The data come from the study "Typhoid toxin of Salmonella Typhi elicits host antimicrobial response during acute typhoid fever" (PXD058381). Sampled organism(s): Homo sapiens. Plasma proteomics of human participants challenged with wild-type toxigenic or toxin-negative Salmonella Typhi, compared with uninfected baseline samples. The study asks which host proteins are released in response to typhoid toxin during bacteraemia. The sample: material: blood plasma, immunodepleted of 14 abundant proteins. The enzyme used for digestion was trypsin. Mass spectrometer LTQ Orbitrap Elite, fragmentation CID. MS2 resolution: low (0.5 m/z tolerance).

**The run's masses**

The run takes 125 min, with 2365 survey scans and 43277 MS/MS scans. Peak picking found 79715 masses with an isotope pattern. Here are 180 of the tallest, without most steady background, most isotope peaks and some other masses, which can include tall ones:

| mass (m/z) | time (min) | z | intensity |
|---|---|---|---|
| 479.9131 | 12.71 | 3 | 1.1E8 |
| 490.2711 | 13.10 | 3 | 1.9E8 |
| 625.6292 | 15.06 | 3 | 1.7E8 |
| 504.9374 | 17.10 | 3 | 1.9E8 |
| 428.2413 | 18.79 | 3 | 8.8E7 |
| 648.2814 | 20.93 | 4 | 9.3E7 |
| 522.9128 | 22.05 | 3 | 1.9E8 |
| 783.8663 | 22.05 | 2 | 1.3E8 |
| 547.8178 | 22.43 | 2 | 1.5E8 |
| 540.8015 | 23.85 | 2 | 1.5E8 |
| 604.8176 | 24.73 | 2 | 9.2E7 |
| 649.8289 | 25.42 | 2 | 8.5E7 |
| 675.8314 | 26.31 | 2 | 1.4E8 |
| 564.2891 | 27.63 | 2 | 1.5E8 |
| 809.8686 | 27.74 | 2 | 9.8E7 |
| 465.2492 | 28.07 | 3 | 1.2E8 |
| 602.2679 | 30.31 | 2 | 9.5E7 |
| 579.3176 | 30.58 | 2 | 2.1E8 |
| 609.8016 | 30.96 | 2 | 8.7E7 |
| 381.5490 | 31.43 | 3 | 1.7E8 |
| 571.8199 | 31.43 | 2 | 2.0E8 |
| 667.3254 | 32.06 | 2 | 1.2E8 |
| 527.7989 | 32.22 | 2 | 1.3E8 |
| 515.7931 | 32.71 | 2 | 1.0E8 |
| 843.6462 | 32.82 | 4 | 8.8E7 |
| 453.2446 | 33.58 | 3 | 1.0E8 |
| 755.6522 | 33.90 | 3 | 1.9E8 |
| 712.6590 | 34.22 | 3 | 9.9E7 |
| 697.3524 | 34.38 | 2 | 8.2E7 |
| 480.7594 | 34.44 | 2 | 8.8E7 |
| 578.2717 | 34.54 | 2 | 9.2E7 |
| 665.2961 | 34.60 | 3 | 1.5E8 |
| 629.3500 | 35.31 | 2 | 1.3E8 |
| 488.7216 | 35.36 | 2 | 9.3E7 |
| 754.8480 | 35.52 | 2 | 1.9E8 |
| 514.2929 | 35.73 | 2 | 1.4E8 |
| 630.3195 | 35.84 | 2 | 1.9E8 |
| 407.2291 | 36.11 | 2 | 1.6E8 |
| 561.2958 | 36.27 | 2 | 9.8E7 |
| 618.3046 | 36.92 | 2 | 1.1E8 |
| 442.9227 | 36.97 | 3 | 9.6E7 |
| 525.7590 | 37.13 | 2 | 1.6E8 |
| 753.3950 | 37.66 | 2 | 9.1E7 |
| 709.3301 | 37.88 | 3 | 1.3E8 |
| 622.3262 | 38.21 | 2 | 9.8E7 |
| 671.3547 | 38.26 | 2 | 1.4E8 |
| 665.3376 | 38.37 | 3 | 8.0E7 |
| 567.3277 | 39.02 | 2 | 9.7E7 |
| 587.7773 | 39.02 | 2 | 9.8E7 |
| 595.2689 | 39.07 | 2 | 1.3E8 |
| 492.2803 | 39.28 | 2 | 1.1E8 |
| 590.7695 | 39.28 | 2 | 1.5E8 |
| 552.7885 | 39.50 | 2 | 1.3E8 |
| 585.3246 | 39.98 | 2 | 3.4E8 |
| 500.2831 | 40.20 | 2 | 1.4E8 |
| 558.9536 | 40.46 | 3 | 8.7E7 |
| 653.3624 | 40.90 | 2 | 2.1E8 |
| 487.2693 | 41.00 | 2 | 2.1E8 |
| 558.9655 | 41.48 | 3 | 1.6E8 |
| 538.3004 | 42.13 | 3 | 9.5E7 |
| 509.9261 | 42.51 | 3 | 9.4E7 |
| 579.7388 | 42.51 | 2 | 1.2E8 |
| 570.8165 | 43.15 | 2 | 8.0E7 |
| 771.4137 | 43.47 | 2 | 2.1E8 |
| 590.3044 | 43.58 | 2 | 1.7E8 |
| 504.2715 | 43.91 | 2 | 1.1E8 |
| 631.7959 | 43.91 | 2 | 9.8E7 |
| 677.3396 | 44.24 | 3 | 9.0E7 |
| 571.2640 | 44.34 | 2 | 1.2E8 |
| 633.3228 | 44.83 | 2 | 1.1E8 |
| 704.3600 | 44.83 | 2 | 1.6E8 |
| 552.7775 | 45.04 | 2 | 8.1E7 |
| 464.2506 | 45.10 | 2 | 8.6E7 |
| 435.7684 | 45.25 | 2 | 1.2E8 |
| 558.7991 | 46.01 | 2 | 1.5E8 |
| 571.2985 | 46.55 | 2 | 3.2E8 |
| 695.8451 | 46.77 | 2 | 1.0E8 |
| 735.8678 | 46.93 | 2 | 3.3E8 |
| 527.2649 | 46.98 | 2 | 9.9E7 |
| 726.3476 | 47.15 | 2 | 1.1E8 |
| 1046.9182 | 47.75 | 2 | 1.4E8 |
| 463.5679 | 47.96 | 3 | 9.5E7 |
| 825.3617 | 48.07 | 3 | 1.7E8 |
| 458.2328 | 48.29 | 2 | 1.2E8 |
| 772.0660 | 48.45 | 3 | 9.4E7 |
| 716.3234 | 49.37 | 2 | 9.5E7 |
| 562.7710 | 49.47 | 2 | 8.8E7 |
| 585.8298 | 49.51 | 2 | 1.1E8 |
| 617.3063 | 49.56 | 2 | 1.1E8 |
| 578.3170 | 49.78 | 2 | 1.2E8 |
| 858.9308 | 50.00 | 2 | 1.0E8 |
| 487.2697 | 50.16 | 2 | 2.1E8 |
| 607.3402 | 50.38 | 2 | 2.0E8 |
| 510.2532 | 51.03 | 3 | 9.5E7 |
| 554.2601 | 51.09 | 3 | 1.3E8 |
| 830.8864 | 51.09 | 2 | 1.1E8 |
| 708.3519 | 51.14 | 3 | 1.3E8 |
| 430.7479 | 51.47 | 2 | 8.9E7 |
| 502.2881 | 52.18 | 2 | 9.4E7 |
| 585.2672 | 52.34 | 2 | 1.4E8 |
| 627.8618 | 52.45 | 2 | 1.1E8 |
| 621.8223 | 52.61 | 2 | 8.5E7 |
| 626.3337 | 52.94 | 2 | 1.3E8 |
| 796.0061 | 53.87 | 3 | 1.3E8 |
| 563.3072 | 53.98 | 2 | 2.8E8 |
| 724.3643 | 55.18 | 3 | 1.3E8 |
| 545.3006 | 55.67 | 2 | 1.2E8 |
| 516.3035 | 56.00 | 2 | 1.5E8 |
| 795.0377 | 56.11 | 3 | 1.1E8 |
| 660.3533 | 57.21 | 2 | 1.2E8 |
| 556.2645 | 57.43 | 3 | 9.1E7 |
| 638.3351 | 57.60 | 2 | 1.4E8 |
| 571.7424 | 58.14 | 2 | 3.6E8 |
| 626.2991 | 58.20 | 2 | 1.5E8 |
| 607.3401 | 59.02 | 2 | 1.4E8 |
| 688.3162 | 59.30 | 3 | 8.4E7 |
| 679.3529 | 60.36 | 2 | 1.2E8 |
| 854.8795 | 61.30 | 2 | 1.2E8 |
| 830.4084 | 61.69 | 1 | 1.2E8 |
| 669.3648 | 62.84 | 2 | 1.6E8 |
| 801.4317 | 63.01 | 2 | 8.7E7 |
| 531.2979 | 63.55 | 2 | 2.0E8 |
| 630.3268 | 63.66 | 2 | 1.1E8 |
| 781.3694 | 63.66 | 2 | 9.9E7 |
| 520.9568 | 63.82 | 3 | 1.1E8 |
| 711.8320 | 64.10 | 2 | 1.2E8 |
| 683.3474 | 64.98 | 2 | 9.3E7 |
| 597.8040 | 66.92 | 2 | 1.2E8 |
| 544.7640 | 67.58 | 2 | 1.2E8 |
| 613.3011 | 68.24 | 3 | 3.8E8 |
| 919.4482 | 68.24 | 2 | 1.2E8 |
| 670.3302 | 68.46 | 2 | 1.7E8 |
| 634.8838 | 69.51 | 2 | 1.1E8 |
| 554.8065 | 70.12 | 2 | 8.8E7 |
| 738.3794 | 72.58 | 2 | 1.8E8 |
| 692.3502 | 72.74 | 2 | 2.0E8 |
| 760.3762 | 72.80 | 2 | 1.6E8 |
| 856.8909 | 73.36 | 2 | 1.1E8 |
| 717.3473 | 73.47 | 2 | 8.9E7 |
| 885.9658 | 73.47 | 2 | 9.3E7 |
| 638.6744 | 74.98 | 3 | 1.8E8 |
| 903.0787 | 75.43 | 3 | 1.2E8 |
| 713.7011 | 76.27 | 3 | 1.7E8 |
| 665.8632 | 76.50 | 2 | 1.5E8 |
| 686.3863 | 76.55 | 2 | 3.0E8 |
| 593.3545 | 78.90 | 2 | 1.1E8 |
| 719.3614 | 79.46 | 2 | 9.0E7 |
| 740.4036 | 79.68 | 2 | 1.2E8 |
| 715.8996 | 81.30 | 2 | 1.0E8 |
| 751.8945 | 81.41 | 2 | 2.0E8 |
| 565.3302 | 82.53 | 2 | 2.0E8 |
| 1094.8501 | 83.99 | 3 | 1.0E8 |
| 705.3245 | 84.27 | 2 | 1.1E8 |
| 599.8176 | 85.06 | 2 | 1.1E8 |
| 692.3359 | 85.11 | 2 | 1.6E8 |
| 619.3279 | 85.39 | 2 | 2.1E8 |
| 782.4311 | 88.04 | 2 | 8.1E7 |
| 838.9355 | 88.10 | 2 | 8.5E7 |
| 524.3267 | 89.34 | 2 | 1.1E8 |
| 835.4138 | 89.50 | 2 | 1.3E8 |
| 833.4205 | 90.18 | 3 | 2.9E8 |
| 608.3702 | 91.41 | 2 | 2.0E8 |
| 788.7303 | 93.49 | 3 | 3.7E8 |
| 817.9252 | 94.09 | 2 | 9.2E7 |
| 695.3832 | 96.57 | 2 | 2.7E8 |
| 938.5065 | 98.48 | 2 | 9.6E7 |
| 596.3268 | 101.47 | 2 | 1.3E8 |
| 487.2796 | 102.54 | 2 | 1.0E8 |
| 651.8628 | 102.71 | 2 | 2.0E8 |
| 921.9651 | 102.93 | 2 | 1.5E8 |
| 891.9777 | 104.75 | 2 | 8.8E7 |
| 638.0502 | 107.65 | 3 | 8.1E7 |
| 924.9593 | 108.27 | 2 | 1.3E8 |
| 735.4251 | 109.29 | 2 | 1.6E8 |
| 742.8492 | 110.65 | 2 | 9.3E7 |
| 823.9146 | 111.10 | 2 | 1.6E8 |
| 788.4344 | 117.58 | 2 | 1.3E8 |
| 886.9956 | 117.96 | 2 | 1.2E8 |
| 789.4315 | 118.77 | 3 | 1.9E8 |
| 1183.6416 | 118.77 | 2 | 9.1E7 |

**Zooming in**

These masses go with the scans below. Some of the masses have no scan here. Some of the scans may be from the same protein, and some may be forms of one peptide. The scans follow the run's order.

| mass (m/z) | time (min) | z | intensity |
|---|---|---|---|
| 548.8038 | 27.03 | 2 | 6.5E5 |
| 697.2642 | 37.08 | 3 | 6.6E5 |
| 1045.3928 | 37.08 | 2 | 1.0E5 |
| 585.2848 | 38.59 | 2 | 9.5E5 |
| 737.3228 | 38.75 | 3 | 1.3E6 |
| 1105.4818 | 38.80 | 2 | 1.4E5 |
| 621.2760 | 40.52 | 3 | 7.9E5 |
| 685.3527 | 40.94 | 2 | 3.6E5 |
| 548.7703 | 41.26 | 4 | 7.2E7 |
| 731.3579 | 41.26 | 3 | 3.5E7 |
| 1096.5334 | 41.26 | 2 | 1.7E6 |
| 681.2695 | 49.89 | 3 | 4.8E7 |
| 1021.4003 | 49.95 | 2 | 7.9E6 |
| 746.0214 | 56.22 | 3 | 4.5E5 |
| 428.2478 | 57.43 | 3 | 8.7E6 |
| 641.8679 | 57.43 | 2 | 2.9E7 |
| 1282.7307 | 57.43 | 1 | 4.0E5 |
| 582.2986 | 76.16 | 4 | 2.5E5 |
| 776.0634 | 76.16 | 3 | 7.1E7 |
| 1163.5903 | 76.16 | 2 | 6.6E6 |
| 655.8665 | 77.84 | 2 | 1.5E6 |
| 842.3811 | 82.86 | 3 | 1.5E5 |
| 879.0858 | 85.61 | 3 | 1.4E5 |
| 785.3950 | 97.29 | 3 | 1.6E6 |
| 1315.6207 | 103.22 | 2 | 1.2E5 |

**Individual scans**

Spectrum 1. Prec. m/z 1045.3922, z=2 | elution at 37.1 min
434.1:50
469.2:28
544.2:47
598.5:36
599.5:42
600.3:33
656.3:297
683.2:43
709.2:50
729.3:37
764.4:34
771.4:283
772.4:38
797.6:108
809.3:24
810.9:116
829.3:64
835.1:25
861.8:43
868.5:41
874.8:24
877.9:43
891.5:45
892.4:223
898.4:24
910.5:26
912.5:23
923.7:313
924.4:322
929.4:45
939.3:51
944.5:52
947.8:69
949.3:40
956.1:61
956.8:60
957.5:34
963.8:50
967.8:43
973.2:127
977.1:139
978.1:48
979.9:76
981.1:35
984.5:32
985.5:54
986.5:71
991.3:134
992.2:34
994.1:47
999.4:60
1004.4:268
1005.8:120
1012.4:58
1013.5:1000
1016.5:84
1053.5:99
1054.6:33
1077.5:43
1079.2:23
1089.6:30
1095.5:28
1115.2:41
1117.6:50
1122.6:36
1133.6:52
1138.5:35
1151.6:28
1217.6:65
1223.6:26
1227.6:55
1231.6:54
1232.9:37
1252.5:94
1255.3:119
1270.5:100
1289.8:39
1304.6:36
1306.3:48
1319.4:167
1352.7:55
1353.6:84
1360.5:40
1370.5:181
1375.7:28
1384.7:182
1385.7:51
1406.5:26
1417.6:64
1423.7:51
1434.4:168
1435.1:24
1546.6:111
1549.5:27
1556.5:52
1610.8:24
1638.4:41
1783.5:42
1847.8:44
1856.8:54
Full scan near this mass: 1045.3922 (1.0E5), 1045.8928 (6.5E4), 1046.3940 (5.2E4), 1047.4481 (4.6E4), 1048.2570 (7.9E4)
Call: IEGDEEM[Oxidation]HC[Carbamidomethyl]SDDGFW[Dioxidation]SK
Posterior probability: 90%
Close rivals: n/a
What each peak is: 656.3 is y5, 771.4 is y6, 973.2 is y8, 1270.5 is y10, 1417.6 is y11, 1546.6 is y12, 924.4 is y15++, 544.2 is b5, 957.5 is b8, 1117.6 is b9, 1319.4 is b11, 1434.4 is b12, 1638.4 is b14, 1856.8 is b15, 434.1 is y3-H2O, 1252.5 is y10-H2O, 939.3 is b8-H2O, 810.9 is b14-H2O++, 1406.5 is a12, 772.4 is y6 iso1

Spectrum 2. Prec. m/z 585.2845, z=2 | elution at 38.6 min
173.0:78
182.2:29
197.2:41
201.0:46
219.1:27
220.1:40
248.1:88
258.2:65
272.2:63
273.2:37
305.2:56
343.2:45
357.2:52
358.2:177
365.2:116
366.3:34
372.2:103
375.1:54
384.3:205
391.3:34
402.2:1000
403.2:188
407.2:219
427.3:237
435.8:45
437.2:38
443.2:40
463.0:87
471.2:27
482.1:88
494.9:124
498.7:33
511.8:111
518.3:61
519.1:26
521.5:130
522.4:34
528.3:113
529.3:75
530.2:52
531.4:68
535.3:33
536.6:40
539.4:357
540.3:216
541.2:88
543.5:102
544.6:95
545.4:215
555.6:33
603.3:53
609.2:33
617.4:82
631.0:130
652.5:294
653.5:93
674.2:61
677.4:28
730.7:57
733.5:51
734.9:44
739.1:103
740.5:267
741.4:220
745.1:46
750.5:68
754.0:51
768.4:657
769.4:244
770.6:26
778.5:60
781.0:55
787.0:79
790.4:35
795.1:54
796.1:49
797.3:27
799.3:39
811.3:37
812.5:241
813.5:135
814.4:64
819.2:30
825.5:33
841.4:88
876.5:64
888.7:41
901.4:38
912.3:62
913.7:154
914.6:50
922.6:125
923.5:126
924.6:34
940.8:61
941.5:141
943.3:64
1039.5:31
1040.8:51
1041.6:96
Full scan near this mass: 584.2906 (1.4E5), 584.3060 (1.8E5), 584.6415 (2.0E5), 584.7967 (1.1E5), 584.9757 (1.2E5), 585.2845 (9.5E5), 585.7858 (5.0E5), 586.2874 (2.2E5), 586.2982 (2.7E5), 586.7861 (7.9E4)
Call: [Formyl]-SLEC[Carbamidomethyl]LHPGTK
Posterior probability: 85%
Close rivals: anything else, 15%
What each peak is: 248.1 is y2, 305.2 is y3, 402.2 is y4, 539.4 is y5, 652.5 is y6, 812.5 is y7, 941.5 is y8, 358.2 is b3, 518.3 is b4, 768.4 is b6, 384.3 is y4-H2O, 923.5 is y8-H2O, 750.5 is b6-H2O, 403.2 is y4 iso1, 519.1 is b4 iso1, 653.5 is y6 iso1, 769.4 is b6 iso1, 813.5 is y7 iso1, 924.6 is y8-H2O iso1

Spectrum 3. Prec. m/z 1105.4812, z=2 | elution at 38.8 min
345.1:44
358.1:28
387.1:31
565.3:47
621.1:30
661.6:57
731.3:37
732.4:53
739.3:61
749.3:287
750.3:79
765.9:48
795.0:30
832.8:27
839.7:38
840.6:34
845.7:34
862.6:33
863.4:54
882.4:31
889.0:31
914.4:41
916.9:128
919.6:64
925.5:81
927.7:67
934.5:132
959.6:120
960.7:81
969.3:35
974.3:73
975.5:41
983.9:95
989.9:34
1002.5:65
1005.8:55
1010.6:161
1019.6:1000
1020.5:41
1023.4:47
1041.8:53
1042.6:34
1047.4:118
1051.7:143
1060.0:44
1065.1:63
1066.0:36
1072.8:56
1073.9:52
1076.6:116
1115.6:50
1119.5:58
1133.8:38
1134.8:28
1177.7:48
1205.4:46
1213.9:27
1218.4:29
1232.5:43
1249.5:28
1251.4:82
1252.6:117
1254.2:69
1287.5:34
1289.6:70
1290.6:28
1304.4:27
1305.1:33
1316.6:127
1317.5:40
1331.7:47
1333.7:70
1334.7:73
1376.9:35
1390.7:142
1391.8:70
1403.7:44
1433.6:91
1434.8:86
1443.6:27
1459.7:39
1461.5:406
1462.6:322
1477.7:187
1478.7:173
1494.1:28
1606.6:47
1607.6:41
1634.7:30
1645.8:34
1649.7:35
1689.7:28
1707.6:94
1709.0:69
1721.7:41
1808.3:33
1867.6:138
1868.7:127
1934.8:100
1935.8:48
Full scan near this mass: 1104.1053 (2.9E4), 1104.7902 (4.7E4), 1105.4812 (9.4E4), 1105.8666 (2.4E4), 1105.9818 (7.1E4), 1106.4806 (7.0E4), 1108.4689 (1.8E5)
Call: GDAVC[Carbamidomethyl]TESGW[Dioxidation]RPLPSC[Carbamidomethyl]EEK
Posterior probability: 90%
Close rivals: n/a
What each peak is: 565.3 is y4, 749.3 is y6, 862.6 is y7, 959.6 is y8, 1115.6 is y9, 1333.7 is y10, 1390.7 is y11, 1477.7 is y12, 1606.6 is y13, 1707.6 is y14, 1867.6 is y15, 934.5 is y15++, 983.9 is y16++, 1019.6 is y17++, 1251.4 is b11, 1461.5 is b13, 1645.8 is b15, 1934.8 is b17, 387.1 is y3-H2O, 732.4 is y6-NH3, 1316.6 is y10-NH3, 1459.7 is y12-H2O, 1689.7 is y14-H2O, 925.5 is y15-H2O++, 1010.6 is y17-H2O++, 1443.6 is b13-H2O, 1433.6 is a13, 750.3 is y6 iso1, 960.7 is y8 iso1, 1317.5 is y10-NH3 iso1, 1334.7 is y10 iso1, 1391.8 is y11 iso1, 1462.6 is b13 iso1, 1478.7 is y12 iso1, 1607.6 is y13 iso1, 1868.7 is y15 iso1, 1935.8 is b17 iso1

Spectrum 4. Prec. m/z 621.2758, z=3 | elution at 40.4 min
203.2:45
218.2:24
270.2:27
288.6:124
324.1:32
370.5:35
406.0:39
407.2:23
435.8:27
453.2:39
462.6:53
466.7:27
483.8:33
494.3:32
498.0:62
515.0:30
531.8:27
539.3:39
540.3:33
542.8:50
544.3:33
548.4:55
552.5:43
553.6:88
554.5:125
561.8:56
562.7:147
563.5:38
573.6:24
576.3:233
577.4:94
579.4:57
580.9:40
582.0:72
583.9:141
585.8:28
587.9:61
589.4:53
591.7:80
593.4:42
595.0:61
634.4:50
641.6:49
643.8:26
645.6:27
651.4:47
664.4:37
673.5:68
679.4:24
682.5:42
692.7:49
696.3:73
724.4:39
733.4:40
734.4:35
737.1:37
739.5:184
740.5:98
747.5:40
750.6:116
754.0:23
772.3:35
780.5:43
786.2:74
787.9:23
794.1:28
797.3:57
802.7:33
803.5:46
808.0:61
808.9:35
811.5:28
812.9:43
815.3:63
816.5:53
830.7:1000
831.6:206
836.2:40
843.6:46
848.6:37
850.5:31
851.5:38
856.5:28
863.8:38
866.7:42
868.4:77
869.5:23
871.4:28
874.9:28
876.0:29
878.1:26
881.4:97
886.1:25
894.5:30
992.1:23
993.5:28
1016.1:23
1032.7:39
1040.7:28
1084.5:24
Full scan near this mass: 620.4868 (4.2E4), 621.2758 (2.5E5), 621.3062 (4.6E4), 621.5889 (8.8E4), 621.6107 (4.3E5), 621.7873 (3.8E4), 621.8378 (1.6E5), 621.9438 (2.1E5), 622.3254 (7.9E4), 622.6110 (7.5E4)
Call: TTC[Carbamidomethyl]W[Dioxidation]DGKLEYPTC[Carbamidomethyl]AK
Posterior probability: 90%
Close rivals: n/a
What each peak is: 218.2 is y2, 576.3 is y5, 288.6 is y5++, 739.5 is y6, 868.4 is y7, 583.9 is y10++, 750.6 is y12++, 830.7 is y13++, 203.2 is b2, 696.3 is b5, 881.4 is b7, 562.7 is b9++, 577.4 is y5 iso1, 740.5 is y6 iso1, 869.5 is y7 iso1

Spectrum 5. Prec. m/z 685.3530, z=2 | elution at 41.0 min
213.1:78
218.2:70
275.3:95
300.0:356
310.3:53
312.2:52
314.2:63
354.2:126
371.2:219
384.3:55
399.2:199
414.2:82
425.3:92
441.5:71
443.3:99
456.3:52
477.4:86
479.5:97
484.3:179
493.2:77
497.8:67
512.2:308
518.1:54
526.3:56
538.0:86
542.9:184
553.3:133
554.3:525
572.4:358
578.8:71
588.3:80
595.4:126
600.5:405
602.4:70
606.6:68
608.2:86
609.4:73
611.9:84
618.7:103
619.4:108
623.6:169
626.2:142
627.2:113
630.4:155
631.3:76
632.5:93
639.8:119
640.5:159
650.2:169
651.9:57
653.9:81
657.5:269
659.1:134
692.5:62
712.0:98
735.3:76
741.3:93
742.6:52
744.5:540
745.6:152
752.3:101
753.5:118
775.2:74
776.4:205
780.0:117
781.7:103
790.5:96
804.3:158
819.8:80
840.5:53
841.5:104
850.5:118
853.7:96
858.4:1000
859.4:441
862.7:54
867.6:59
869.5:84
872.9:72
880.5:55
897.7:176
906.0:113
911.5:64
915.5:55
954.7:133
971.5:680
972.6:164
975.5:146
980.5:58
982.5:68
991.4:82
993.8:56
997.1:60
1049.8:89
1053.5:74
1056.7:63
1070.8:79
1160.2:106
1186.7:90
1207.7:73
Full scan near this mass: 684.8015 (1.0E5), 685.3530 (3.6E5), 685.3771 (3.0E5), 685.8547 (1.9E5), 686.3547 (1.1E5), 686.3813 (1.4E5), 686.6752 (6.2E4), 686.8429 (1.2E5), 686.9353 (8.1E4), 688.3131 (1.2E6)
Call: SPDVINGSPIS[Formyl]QK
Posterior probability: 70%
Close rivals: SPDVINGS[Formyl]PISQK, 15%; anything else, 15%
What each peak is (best match): 275.3 is y2, 600.5 is y5, 744.5 is y7, 858.4 is y8, 971.5 is y9, 300.0 is b3, 399.2 is b4, 512.2 is b5, 626.2 is b6, 980.5 is b10, 840.5 is y8-H2O, 1053.5 is y10-NH3, 608.2 is b6-H2O, 752.3 is b8-H2O, 371.2 is a4, 484.3 is a5, 745.6 is y7 iso1, 859.4 is y8 iso1, 972.6 is y9 iso1

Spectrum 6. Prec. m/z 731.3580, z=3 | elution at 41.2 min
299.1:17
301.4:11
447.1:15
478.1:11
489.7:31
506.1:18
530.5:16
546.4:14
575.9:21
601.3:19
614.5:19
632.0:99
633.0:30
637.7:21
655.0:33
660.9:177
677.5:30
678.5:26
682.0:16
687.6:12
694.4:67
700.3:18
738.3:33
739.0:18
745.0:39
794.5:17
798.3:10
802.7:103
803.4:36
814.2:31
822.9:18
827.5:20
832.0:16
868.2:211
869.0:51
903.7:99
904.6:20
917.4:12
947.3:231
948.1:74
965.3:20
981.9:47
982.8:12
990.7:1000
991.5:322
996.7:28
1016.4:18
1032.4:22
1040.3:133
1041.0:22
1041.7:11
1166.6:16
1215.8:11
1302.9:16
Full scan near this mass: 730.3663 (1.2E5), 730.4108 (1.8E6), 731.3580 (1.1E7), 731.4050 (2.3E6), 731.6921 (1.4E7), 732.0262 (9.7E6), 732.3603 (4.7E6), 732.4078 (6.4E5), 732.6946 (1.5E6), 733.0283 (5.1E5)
Call: IVSSAMEPDREYHFGQAVR
Posterior probability: 99%
Close rivals: n/a
What each peak is: 677.5 is y6, 814.2 is y7, 632.0 is y10++, 738.3 is y12++, 802.7 is y13++, 868.2 is y14++, 903.7 is y15++, 947.3 is y16++, 990.7 is y17++, 660.9 is y17+++, 1040.3 is y18++

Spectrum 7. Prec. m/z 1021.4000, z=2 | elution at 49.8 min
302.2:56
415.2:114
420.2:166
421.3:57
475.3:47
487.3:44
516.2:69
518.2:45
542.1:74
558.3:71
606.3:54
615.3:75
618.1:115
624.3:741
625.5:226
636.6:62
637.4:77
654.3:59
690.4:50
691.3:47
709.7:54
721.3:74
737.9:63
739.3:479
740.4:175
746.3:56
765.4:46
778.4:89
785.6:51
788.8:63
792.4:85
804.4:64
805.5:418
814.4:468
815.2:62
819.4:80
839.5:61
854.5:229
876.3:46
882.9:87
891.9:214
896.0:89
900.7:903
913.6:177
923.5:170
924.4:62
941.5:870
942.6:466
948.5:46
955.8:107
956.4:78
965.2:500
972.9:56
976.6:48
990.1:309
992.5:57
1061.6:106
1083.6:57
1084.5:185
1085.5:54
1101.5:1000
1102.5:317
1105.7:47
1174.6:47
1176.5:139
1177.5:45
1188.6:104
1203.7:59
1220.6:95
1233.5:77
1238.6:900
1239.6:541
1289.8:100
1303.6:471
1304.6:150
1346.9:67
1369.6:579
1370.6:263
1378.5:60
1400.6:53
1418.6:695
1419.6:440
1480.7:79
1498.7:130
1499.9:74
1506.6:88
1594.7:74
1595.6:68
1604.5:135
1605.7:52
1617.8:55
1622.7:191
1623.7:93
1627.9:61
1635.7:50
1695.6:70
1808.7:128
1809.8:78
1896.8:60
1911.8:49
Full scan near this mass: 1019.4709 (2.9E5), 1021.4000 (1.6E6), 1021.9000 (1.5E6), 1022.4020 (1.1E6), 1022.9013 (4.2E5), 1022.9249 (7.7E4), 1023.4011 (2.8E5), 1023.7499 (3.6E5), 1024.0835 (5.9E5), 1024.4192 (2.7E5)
Relative to scan 1, the neutral mass is about 47.98 Da lighter. Moved by the same mass, divided by the ion's charge: scan 1's b15 to 1808.7, y11 to 1369.6, y12 to 1498.7, y15++ to 900.7.
Call: IEGDEEMHC[Carbamidomethyl]SDDGFWSK
Posterior probability: 99%
Close rivals: n/a
What each peak is: 420.2 is y3, 624.3 is y5, 739.3 is y6, 854.5 is y7, 941.5 is y8, 1101.5 is y9, 1238.6 is y10, 1369.6 is y11, 1498.7 is y12, 814.4 is y13++, 900.7 is y15++, 965.2 is y16++, 415.2 is b4, 804.4 is b7, 1188.6 is b10, 1303.6 is b11, 1418.6 is b12, 1622.7 is b14, 1808.7 is b15, 1084.5 is y9-NH3, 1220.6 is y10-H2O, 1480.7 is y12-H2O, 805.5 is y13-H2O++, 1911.8 is y16-NH3, 1400.6 is b12-H2O, 1604.5 is b14-H2O, 896.0 is b15-H2O++, 516.2 is a5, 1594.7 is a14, 923.5 is b8-H2O or y8-H2O, 421.3 is y3 iso1, 625.5 is y5 iso1, 740.4 is y6 iso1, 942.6 is y8 iso1, 1085.5 is y9-NH3 iso1, 1102.5 is y9 iso1, 1239.6 is y10 iso1, 1304.6 is b11 iso1, 1370.6 is y11 iso1, 1419.6 is b12 iso1, 1499.9 is y12 iso1, 1623.7 is b14 iso1, 1809.8 is b15 iso1

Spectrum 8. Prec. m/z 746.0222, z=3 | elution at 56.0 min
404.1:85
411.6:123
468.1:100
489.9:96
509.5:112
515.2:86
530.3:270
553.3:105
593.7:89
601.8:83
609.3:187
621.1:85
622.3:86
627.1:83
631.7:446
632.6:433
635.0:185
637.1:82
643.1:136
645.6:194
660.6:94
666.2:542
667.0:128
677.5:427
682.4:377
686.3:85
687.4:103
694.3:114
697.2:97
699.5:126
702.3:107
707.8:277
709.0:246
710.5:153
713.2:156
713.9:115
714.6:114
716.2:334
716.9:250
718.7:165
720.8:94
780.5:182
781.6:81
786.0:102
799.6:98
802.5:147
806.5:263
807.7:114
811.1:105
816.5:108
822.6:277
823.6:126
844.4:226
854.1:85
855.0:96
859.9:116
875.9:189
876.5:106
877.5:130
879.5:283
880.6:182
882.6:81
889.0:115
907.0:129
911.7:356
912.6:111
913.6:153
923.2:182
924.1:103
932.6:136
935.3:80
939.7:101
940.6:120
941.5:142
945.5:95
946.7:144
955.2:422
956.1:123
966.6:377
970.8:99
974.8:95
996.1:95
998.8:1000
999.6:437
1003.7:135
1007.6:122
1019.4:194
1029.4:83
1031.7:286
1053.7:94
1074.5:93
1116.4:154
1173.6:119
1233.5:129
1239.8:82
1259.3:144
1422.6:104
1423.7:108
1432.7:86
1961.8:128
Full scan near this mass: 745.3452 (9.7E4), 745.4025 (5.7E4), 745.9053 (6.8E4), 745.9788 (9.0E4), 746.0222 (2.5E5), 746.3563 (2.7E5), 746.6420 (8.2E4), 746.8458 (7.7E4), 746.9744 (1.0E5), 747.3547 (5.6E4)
Call: [Formyl]-IVSSAM[Oxidation]EPDREYHFGQAVR
Posterior probability: 80%
Close rivals: anything else, 20%
What each peak is: 530.3 is y5, 677.5 is y6, 802.5 is y13++, 875.9 is y14++, 911.7 is y15++, 955.2 is y16++, 998.8 is y17++, 666.2 is y17+++, 1422.6 is b12, 780.5 is b13++, 854.1 is b14++, 882.6 is b15++, 1031.7 is b18++, 631.7 is y10++ or b16+++, 1423.7 is b12 iso1

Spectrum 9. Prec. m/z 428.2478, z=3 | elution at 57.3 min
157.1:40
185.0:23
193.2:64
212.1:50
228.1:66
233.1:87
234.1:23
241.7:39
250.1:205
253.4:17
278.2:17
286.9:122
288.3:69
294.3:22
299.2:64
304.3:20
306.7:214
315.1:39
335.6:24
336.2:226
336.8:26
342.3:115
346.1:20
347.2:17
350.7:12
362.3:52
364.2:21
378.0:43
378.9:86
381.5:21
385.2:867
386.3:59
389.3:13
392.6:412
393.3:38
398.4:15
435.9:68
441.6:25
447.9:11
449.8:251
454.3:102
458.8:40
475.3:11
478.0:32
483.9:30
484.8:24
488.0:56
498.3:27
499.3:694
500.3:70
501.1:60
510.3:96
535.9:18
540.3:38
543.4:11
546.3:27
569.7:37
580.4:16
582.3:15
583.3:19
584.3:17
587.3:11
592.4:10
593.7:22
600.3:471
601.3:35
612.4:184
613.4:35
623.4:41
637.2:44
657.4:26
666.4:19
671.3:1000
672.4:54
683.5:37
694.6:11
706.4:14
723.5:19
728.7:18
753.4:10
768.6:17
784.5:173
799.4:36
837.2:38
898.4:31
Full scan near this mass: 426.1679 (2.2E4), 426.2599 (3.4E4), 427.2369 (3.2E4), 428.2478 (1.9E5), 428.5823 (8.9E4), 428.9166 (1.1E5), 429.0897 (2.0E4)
Call: KGEWVALNPLR
Posterior probability: 99%
Close rivals: n/a
What each peak is: 288.3 is y2, 385.2 is y3, 499.3 is y4, 250.1 is y4++, 612.4 is y5, 306.7 is y5++, 683.5 is y6, 342.3 is y6++, 315.1 is b3, 600.3 is b5, 671.3 is b6, 336.2 is b6++, 784.5 is b7, 392.6 is b7++, 898.4 is b8, 449.8 is b8++, 498.3 is b9++, 157.1 is y1-H2O, 386.3 is y3 iso1, 500.3 is y4 iso1, 601.3 is b5 iso1, 613.4 is y5 iso1, 672.4 is b6 iso1

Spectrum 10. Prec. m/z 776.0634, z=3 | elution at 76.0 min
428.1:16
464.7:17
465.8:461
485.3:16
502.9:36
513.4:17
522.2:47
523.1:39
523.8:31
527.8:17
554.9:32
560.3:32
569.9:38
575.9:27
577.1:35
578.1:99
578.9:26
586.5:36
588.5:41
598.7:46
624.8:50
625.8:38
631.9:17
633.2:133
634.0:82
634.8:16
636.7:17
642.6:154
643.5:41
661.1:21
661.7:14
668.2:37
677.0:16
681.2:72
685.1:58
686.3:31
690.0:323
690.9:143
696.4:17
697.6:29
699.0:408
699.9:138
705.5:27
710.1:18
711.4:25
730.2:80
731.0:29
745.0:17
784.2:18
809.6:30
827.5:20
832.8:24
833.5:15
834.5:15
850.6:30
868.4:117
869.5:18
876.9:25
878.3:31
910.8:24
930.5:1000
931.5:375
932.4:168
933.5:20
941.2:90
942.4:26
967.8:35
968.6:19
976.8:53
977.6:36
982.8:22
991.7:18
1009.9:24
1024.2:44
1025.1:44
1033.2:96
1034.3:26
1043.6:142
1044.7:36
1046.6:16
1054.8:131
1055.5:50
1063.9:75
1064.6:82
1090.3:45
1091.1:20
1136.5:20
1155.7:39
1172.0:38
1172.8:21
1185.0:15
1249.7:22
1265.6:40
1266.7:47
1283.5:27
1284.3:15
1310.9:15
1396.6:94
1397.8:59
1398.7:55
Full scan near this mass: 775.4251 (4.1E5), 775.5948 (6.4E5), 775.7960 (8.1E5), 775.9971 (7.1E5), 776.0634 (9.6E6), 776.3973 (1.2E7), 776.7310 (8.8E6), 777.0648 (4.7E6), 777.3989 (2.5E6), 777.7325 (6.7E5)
Call: SITC[Carbamidomethyl]IHGVWTQLPQC[Carbamidomethyl]VAIDK
Posterior probability: 99%
Close rivals: n/a
What each peak is: 930.5 is y8, 465.8 is y8++, 1043.6 is y9, 586.5 is y10++, 730.2 is y12++, 868.4 is b8, 1155.7 is b10, 578.1 is b10++, 1283.5 is b11, 642.6 is b11++, 1396.6 is b12, 699.0 is b12++, 941.2 is b16++, 1033.2 is b18++, 633.2 is b11-H2O++, 690.0 is b12-H2O++, 1054.8 is y18-H2O++ or b9, 869.5 is b8 iso1, 931.5 is y8 iso1, 1044.7 is y9 iso1, 1397.8 is b12 iso1

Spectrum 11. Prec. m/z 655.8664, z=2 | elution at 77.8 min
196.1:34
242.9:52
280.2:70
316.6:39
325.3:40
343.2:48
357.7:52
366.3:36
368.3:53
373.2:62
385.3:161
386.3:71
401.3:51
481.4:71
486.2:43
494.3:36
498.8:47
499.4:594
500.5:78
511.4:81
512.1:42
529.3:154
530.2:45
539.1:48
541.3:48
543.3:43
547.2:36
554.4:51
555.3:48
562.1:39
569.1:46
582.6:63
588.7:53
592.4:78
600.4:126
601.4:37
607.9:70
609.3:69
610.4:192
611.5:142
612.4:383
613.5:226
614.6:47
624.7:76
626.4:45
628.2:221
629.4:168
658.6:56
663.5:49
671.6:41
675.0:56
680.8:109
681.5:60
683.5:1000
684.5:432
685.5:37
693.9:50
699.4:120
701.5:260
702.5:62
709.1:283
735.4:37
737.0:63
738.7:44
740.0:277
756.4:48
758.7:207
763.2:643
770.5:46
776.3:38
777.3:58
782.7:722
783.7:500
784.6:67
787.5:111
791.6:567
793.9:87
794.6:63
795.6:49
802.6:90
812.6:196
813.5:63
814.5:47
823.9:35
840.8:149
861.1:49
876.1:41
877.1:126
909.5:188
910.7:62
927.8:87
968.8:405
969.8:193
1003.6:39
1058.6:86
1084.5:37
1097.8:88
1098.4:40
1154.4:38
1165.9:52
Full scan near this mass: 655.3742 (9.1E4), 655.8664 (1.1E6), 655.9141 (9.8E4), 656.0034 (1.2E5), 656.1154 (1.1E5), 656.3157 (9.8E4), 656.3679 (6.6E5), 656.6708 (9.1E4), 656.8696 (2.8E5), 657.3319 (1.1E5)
Against scan 9, this peptide measures about 28.00 Da heavier. The peaks in common include that scan's y3, y4, y5 and y6. Shifted by that mass: that scan's b3 to 343.2, b5 to 628.2, b6 to 699.4, b7 to 812.6.
Call: K[Formyl]GEWVALNPLR
Posterior probability: 70%
Close rivals: [Formyl]-KGEWVALNPLR, 15%
What each peak is (best match): 385.3 is y3, 499.4 is y4, 612.4 is y5, 683.5 is y6, 782.7 is y7, 968.8 is y8, 1097.8 is y9, 343.2 is b3, 529.3 is b4, 628.2 is b5, 699.4 is b6, 812.6 is b7, 368.3 is y3-NH3, 481.4 is y4-H2O, 196.1 is b2-H2O, 325.3 is b3-H2O, 511.4 is b4-H2O, 610.4 is b5-H2O, 681.5 is b6-H2O, 794.6 is b7-H2O, 909.5 is b8-NH3, 600.4 is a5, 500.5 is y4 iso1, 530.2 is b4 iso1, 684.5 is y6 iso1, 813.5 is b7 iso1, 969.8 is y8 iso1

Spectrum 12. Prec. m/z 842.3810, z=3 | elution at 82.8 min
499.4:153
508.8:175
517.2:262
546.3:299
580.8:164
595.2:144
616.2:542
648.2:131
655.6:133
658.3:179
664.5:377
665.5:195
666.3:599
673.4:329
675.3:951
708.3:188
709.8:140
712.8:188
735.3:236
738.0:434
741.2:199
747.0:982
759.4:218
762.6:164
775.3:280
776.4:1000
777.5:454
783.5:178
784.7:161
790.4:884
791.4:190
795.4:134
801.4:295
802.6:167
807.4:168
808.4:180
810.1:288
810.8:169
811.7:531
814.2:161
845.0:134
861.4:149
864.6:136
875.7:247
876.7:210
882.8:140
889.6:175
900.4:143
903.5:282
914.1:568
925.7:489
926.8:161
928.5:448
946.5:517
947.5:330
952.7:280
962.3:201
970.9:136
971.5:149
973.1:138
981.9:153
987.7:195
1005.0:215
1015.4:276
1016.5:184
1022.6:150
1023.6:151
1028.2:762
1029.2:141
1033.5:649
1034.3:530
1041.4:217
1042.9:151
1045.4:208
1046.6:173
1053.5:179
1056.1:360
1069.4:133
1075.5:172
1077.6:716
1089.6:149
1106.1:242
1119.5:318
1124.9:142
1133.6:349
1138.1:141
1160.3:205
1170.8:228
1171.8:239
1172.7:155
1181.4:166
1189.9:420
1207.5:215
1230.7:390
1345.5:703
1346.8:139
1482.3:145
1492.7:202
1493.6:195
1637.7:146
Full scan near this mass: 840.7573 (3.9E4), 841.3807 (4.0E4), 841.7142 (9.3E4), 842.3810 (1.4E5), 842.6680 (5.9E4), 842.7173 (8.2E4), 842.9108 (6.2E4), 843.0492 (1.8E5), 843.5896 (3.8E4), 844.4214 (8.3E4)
Call: [Formyl]-MGIQHAYSENADFSGLTEDNGLK
Posterior probability: 70%
Close rivals: anything else, 30%
What each peak is: 546.3 is y5, 675.3 is y6, 776.4 is y7, 889.6 is y8, 946.5 is y9, 1033.5 is y10, 1034.3 is y19++, 595.2 is b5, 666.3 is b6, 1045.4 is b9, 616.2 is b11++, 1345.5 is b12, 673.4 is b12++, 1492.7 is b13, 747.0 is b13++, 790.4 is b14++, 875.7 is b16++, 925.7 is b17++, 1133.6 is b21++, 1189.9 is b22++, 759.4 is y7-NH3, 664.5 is b12-H2O++, 738.0 is b13-H2O++, 801.4 is a7, 777.5 is y7 iso1, 947.5 is y9 iso1, 1046.6 is b9 iso1, 1493.6 is b13 iso1

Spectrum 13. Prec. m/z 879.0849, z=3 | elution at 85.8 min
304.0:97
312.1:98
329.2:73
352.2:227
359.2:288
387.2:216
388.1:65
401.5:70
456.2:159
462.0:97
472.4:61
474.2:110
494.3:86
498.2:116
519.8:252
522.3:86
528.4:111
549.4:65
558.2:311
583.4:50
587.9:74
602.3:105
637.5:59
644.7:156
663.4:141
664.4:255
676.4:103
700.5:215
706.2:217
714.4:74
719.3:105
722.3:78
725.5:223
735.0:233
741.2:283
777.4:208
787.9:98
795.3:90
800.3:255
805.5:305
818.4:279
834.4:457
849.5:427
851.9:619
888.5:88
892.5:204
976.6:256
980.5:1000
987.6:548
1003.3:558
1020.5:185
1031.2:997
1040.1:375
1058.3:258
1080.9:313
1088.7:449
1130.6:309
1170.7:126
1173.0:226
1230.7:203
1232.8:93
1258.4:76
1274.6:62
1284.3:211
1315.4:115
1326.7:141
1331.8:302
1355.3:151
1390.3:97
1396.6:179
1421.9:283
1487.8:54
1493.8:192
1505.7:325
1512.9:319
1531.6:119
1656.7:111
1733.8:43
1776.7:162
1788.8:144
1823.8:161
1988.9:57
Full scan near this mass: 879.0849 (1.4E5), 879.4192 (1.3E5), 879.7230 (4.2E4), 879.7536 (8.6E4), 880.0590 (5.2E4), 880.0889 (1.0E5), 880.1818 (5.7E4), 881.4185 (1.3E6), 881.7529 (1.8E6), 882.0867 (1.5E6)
Call: [Formyl]-YHFVTPLTSMVVTKPEDNEDER
Posterior probability: 85%
Close rivals: anything else, 15%
What each peak is: 304.0 is y2, 777.4 is y6, 1003.3 is y8, 1232.8 is y10, 1331.8 is y11, 980.5 is y17++, 1031.2 is y18++, 1080.9 is y19++, 329.2 is b2, 676.4 is b5, 387.2 is b6++, 494.3 is b8++, 888.5 is y7-H2O, 987.6 is b8 or b17++

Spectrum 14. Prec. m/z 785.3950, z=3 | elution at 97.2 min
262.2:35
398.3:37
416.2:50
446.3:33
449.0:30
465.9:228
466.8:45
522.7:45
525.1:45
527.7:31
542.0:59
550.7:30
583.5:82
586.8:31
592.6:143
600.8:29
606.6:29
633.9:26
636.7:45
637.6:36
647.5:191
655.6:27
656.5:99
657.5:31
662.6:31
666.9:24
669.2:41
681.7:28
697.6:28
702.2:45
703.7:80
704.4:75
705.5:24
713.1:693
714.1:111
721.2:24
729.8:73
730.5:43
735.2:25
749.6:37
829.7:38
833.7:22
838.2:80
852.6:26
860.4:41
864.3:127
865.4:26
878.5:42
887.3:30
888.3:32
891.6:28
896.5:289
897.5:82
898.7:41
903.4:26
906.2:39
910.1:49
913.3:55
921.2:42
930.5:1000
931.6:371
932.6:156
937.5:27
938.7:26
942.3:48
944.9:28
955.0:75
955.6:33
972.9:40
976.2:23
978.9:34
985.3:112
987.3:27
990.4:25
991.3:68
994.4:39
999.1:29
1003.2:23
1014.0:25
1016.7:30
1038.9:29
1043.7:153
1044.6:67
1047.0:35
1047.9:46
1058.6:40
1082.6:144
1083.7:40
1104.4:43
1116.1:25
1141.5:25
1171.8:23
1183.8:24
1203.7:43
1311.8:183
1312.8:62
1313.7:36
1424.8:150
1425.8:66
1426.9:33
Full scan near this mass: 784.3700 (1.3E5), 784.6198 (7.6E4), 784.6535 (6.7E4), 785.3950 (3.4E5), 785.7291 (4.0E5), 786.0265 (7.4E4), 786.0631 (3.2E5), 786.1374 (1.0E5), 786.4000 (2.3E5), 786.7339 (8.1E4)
Relative to scan 10, this peptide measures about 27.99 Da heavier. The peaks in common include scan 10's y8, y8++ and y9. Moved by the same mass, divided by the ion's charge: that scan's b8 to 896.5, b10++ to 592.6, b11 to 1311.8, b11++ to 656.5, b12 to 1424.8.
Call: [Formyl]-SITC[Carbamidomethyl]IHGVWTQLPQC[Carbamidomethyl]VAIDK
Posterior probability: 70%
Close rivals: S[Formyl]ITC[Carbamidomethyl]IHGVWTQLPQC[Carbamidomethyl]VAIDK, 10%; SIT[Formyl]C[Carbamidomethyl]IHGVWTQLPQC[Carbamidomethyl]VAIDK, 5%
What each peak is (best match): 262.2 is y2, 446.3 is y4, 930.5 is y8, 465.9 is y8++, 1043.7 is y9, 1171.8 is y10, 896.5 is b8, 1082.6 is b9, 592.6 is b10++, 1311.8 is b11, 656.5 is b11++, 1424.8 is b12, 713.1 is b12++, 878.5 is b8-H2O, 583.5 is b10-H2O++, 647.5 is b11-H2O++, 897.5 is b8 iso1, 931.6 is y8 iso1, 1044.6 is y9 iso1, 1083.7 is b9 iso1, 1312.8 is b11 iso1, 1425.8 is b12 iso1

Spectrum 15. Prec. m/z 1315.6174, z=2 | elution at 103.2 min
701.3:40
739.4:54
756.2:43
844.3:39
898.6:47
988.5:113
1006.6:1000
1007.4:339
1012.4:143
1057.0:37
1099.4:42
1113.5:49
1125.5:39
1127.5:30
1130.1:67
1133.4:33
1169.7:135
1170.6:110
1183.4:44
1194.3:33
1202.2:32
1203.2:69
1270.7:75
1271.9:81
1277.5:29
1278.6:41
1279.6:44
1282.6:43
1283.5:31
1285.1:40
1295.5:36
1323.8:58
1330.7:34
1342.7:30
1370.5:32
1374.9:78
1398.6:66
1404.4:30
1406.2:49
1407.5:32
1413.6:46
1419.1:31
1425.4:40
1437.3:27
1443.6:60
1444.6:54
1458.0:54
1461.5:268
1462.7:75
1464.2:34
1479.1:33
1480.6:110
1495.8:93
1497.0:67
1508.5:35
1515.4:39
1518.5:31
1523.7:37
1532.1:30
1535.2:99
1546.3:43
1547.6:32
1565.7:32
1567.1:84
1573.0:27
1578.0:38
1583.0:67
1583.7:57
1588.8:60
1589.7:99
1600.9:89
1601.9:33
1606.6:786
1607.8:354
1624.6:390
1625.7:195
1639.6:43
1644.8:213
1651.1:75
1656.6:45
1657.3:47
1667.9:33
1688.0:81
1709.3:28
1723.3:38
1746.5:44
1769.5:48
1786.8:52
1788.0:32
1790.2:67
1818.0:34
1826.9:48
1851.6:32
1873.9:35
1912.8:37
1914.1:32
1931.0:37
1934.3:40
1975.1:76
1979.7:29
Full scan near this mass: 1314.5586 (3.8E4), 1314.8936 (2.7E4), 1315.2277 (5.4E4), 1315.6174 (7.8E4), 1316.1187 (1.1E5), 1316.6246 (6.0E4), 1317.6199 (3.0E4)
Call: [Formyl]-NTEILTGSWSDQTYPEGTQAIYK
Posterior probability: 40%
Close rivals: anything else, 60%
What each peak is: 1006.6 is y9, 1169.7 is y10, 1270.7 is y11, 1398.6 is y12, 1600.9 is y14, 1786.8 is y15, 1873.9 is y16, 1931.0 is y17, 844.3 is b8, 1461.5 is b13, 1624.6 is b14, 988.5 is y9-H2O, 1495.8 is y13-H2O, 739.4 is b7-H2O, 1012.4 is b9-H2O, 1099.4 is b10-H2O, 1342.7 is b12-H2O, 1443.6 is b13-H2O, 1606.6 is b14-H2O, 1007.4 is y9 iso1, 1170.6 is y10 iso1, 1462.7 is b13 iso1, 1497.0 is y13-H2O iso1, 1601.9 is y14 iso1, 1607.8 is b14-H2O iso1, 1625.7 is b14 iso1, 1788.0 is y15 iso1

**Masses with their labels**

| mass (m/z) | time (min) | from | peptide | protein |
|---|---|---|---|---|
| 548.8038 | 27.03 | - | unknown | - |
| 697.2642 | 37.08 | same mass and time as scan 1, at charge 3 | IEGDEEM[Oxidation]HC[Carbamidomethyl]SDDGFW[Dioxidation]SK | CFH |
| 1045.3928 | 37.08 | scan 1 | IEGDEEM[Oxidation]HC[Carbamidomethyl]SDDGFW[Dioxidation]SK | CFH |
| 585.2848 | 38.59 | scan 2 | [Formyl]-SLEC[Carbamidomethyl]LHPGTK | CFI |
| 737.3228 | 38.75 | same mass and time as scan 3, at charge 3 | GDAVC[Carbamidomethyl]TESGW[Dioxidation]RPLPSC[Carbamidomethyl]EEK | CFH |
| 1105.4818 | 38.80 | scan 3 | GDAVC[Carbamidomethyl]TESGW[Dioxidation]RPLPSC[Carbamidomethyl]EEK | CFH |
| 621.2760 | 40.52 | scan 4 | TTC[Carbamidomethyl]W[Dioxidation]DGKLEYPTC[Carbamidomethyl]AK | CFH (or a close relative) |
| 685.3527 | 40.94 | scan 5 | SPDVINGSPIS[Formyl]QK (site uncertain) | CFH |
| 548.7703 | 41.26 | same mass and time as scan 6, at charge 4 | IVSSAMEPDREYHFGQAVR | CFH |
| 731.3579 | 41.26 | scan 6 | IVSSAMEPDREYHFGQAVR | CFH |
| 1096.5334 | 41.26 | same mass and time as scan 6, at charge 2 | IVSSAMEPDREYHFGQAVR | CFH |
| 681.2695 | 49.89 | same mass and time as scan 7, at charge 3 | IEGDEEMHC[Carbamidomethyl]SDDGFWSK | CFH |
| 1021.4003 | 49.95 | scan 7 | IEGDEEMHC[Carbamidomethyl]SDDGFWSK | CFH |
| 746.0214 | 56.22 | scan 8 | [Formyl]-IVSSAM[Oxidation]EPDREYHFGQAVR (uncertain) | CFH, if the peptide is right |
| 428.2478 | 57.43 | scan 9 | KGEWVALNPLR | CFH |
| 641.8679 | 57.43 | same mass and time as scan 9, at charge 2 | KGEWVALNPLR | CFH |
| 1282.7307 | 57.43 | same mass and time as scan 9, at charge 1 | KGEWVALNPLR | CFH |
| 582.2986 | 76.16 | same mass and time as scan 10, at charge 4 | SITC[Carbamidomethyl]IHGVWTQLPQC[Carbamidomethyl]VAIDK | CFH |
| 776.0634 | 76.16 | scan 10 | SITC[Carbamidomethyl]IHGVWTQLPQC[Carbamidomethyl]VAIDK | CFH |
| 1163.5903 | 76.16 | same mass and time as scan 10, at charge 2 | SITC[Carbamidomethyl]IHGVWTQLPQC[Carbamidomethyl]VAIDK | CFH |
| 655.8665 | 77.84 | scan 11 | K[Formyl]GEWVALNPLR (site uncertain) | CFH |
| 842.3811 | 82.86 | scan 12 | [Formyl]-MGIQHAYSENADFSGLTEDNGLK (uncertain) | SERPINA7, if the peptide is right |
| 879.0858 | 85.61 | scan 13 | [Formyl]-YHFVTPLTSMVVTKPEDNEDER | ITIH3 |
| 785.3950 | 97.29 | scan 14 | [Formyl]-SITC[Carbamidomethyl]IHGVWTQLPQC[Carbamidomethyl]VAIDK (site uncertain) | CFH |
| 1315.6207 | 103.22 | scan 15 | [Formyl]-NTEILTGSWSDQTYPEGTQAIYK (only a guess) | CFH, if the peptide is right |

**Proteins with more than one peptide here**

- Scans 1, 3, 4, 5, 6, 7, 9, 10, 11 and 14: 7 peptides of Complement factor H (CFH, P08603). These scans cover residues 68-78, 157-175, 184-200, 212-224, 247-265, 730-749 and 1216-1230 of its 1231 residues. 1 of the peptides could also come from a close relative. Scans 8 and 15 may belong here too.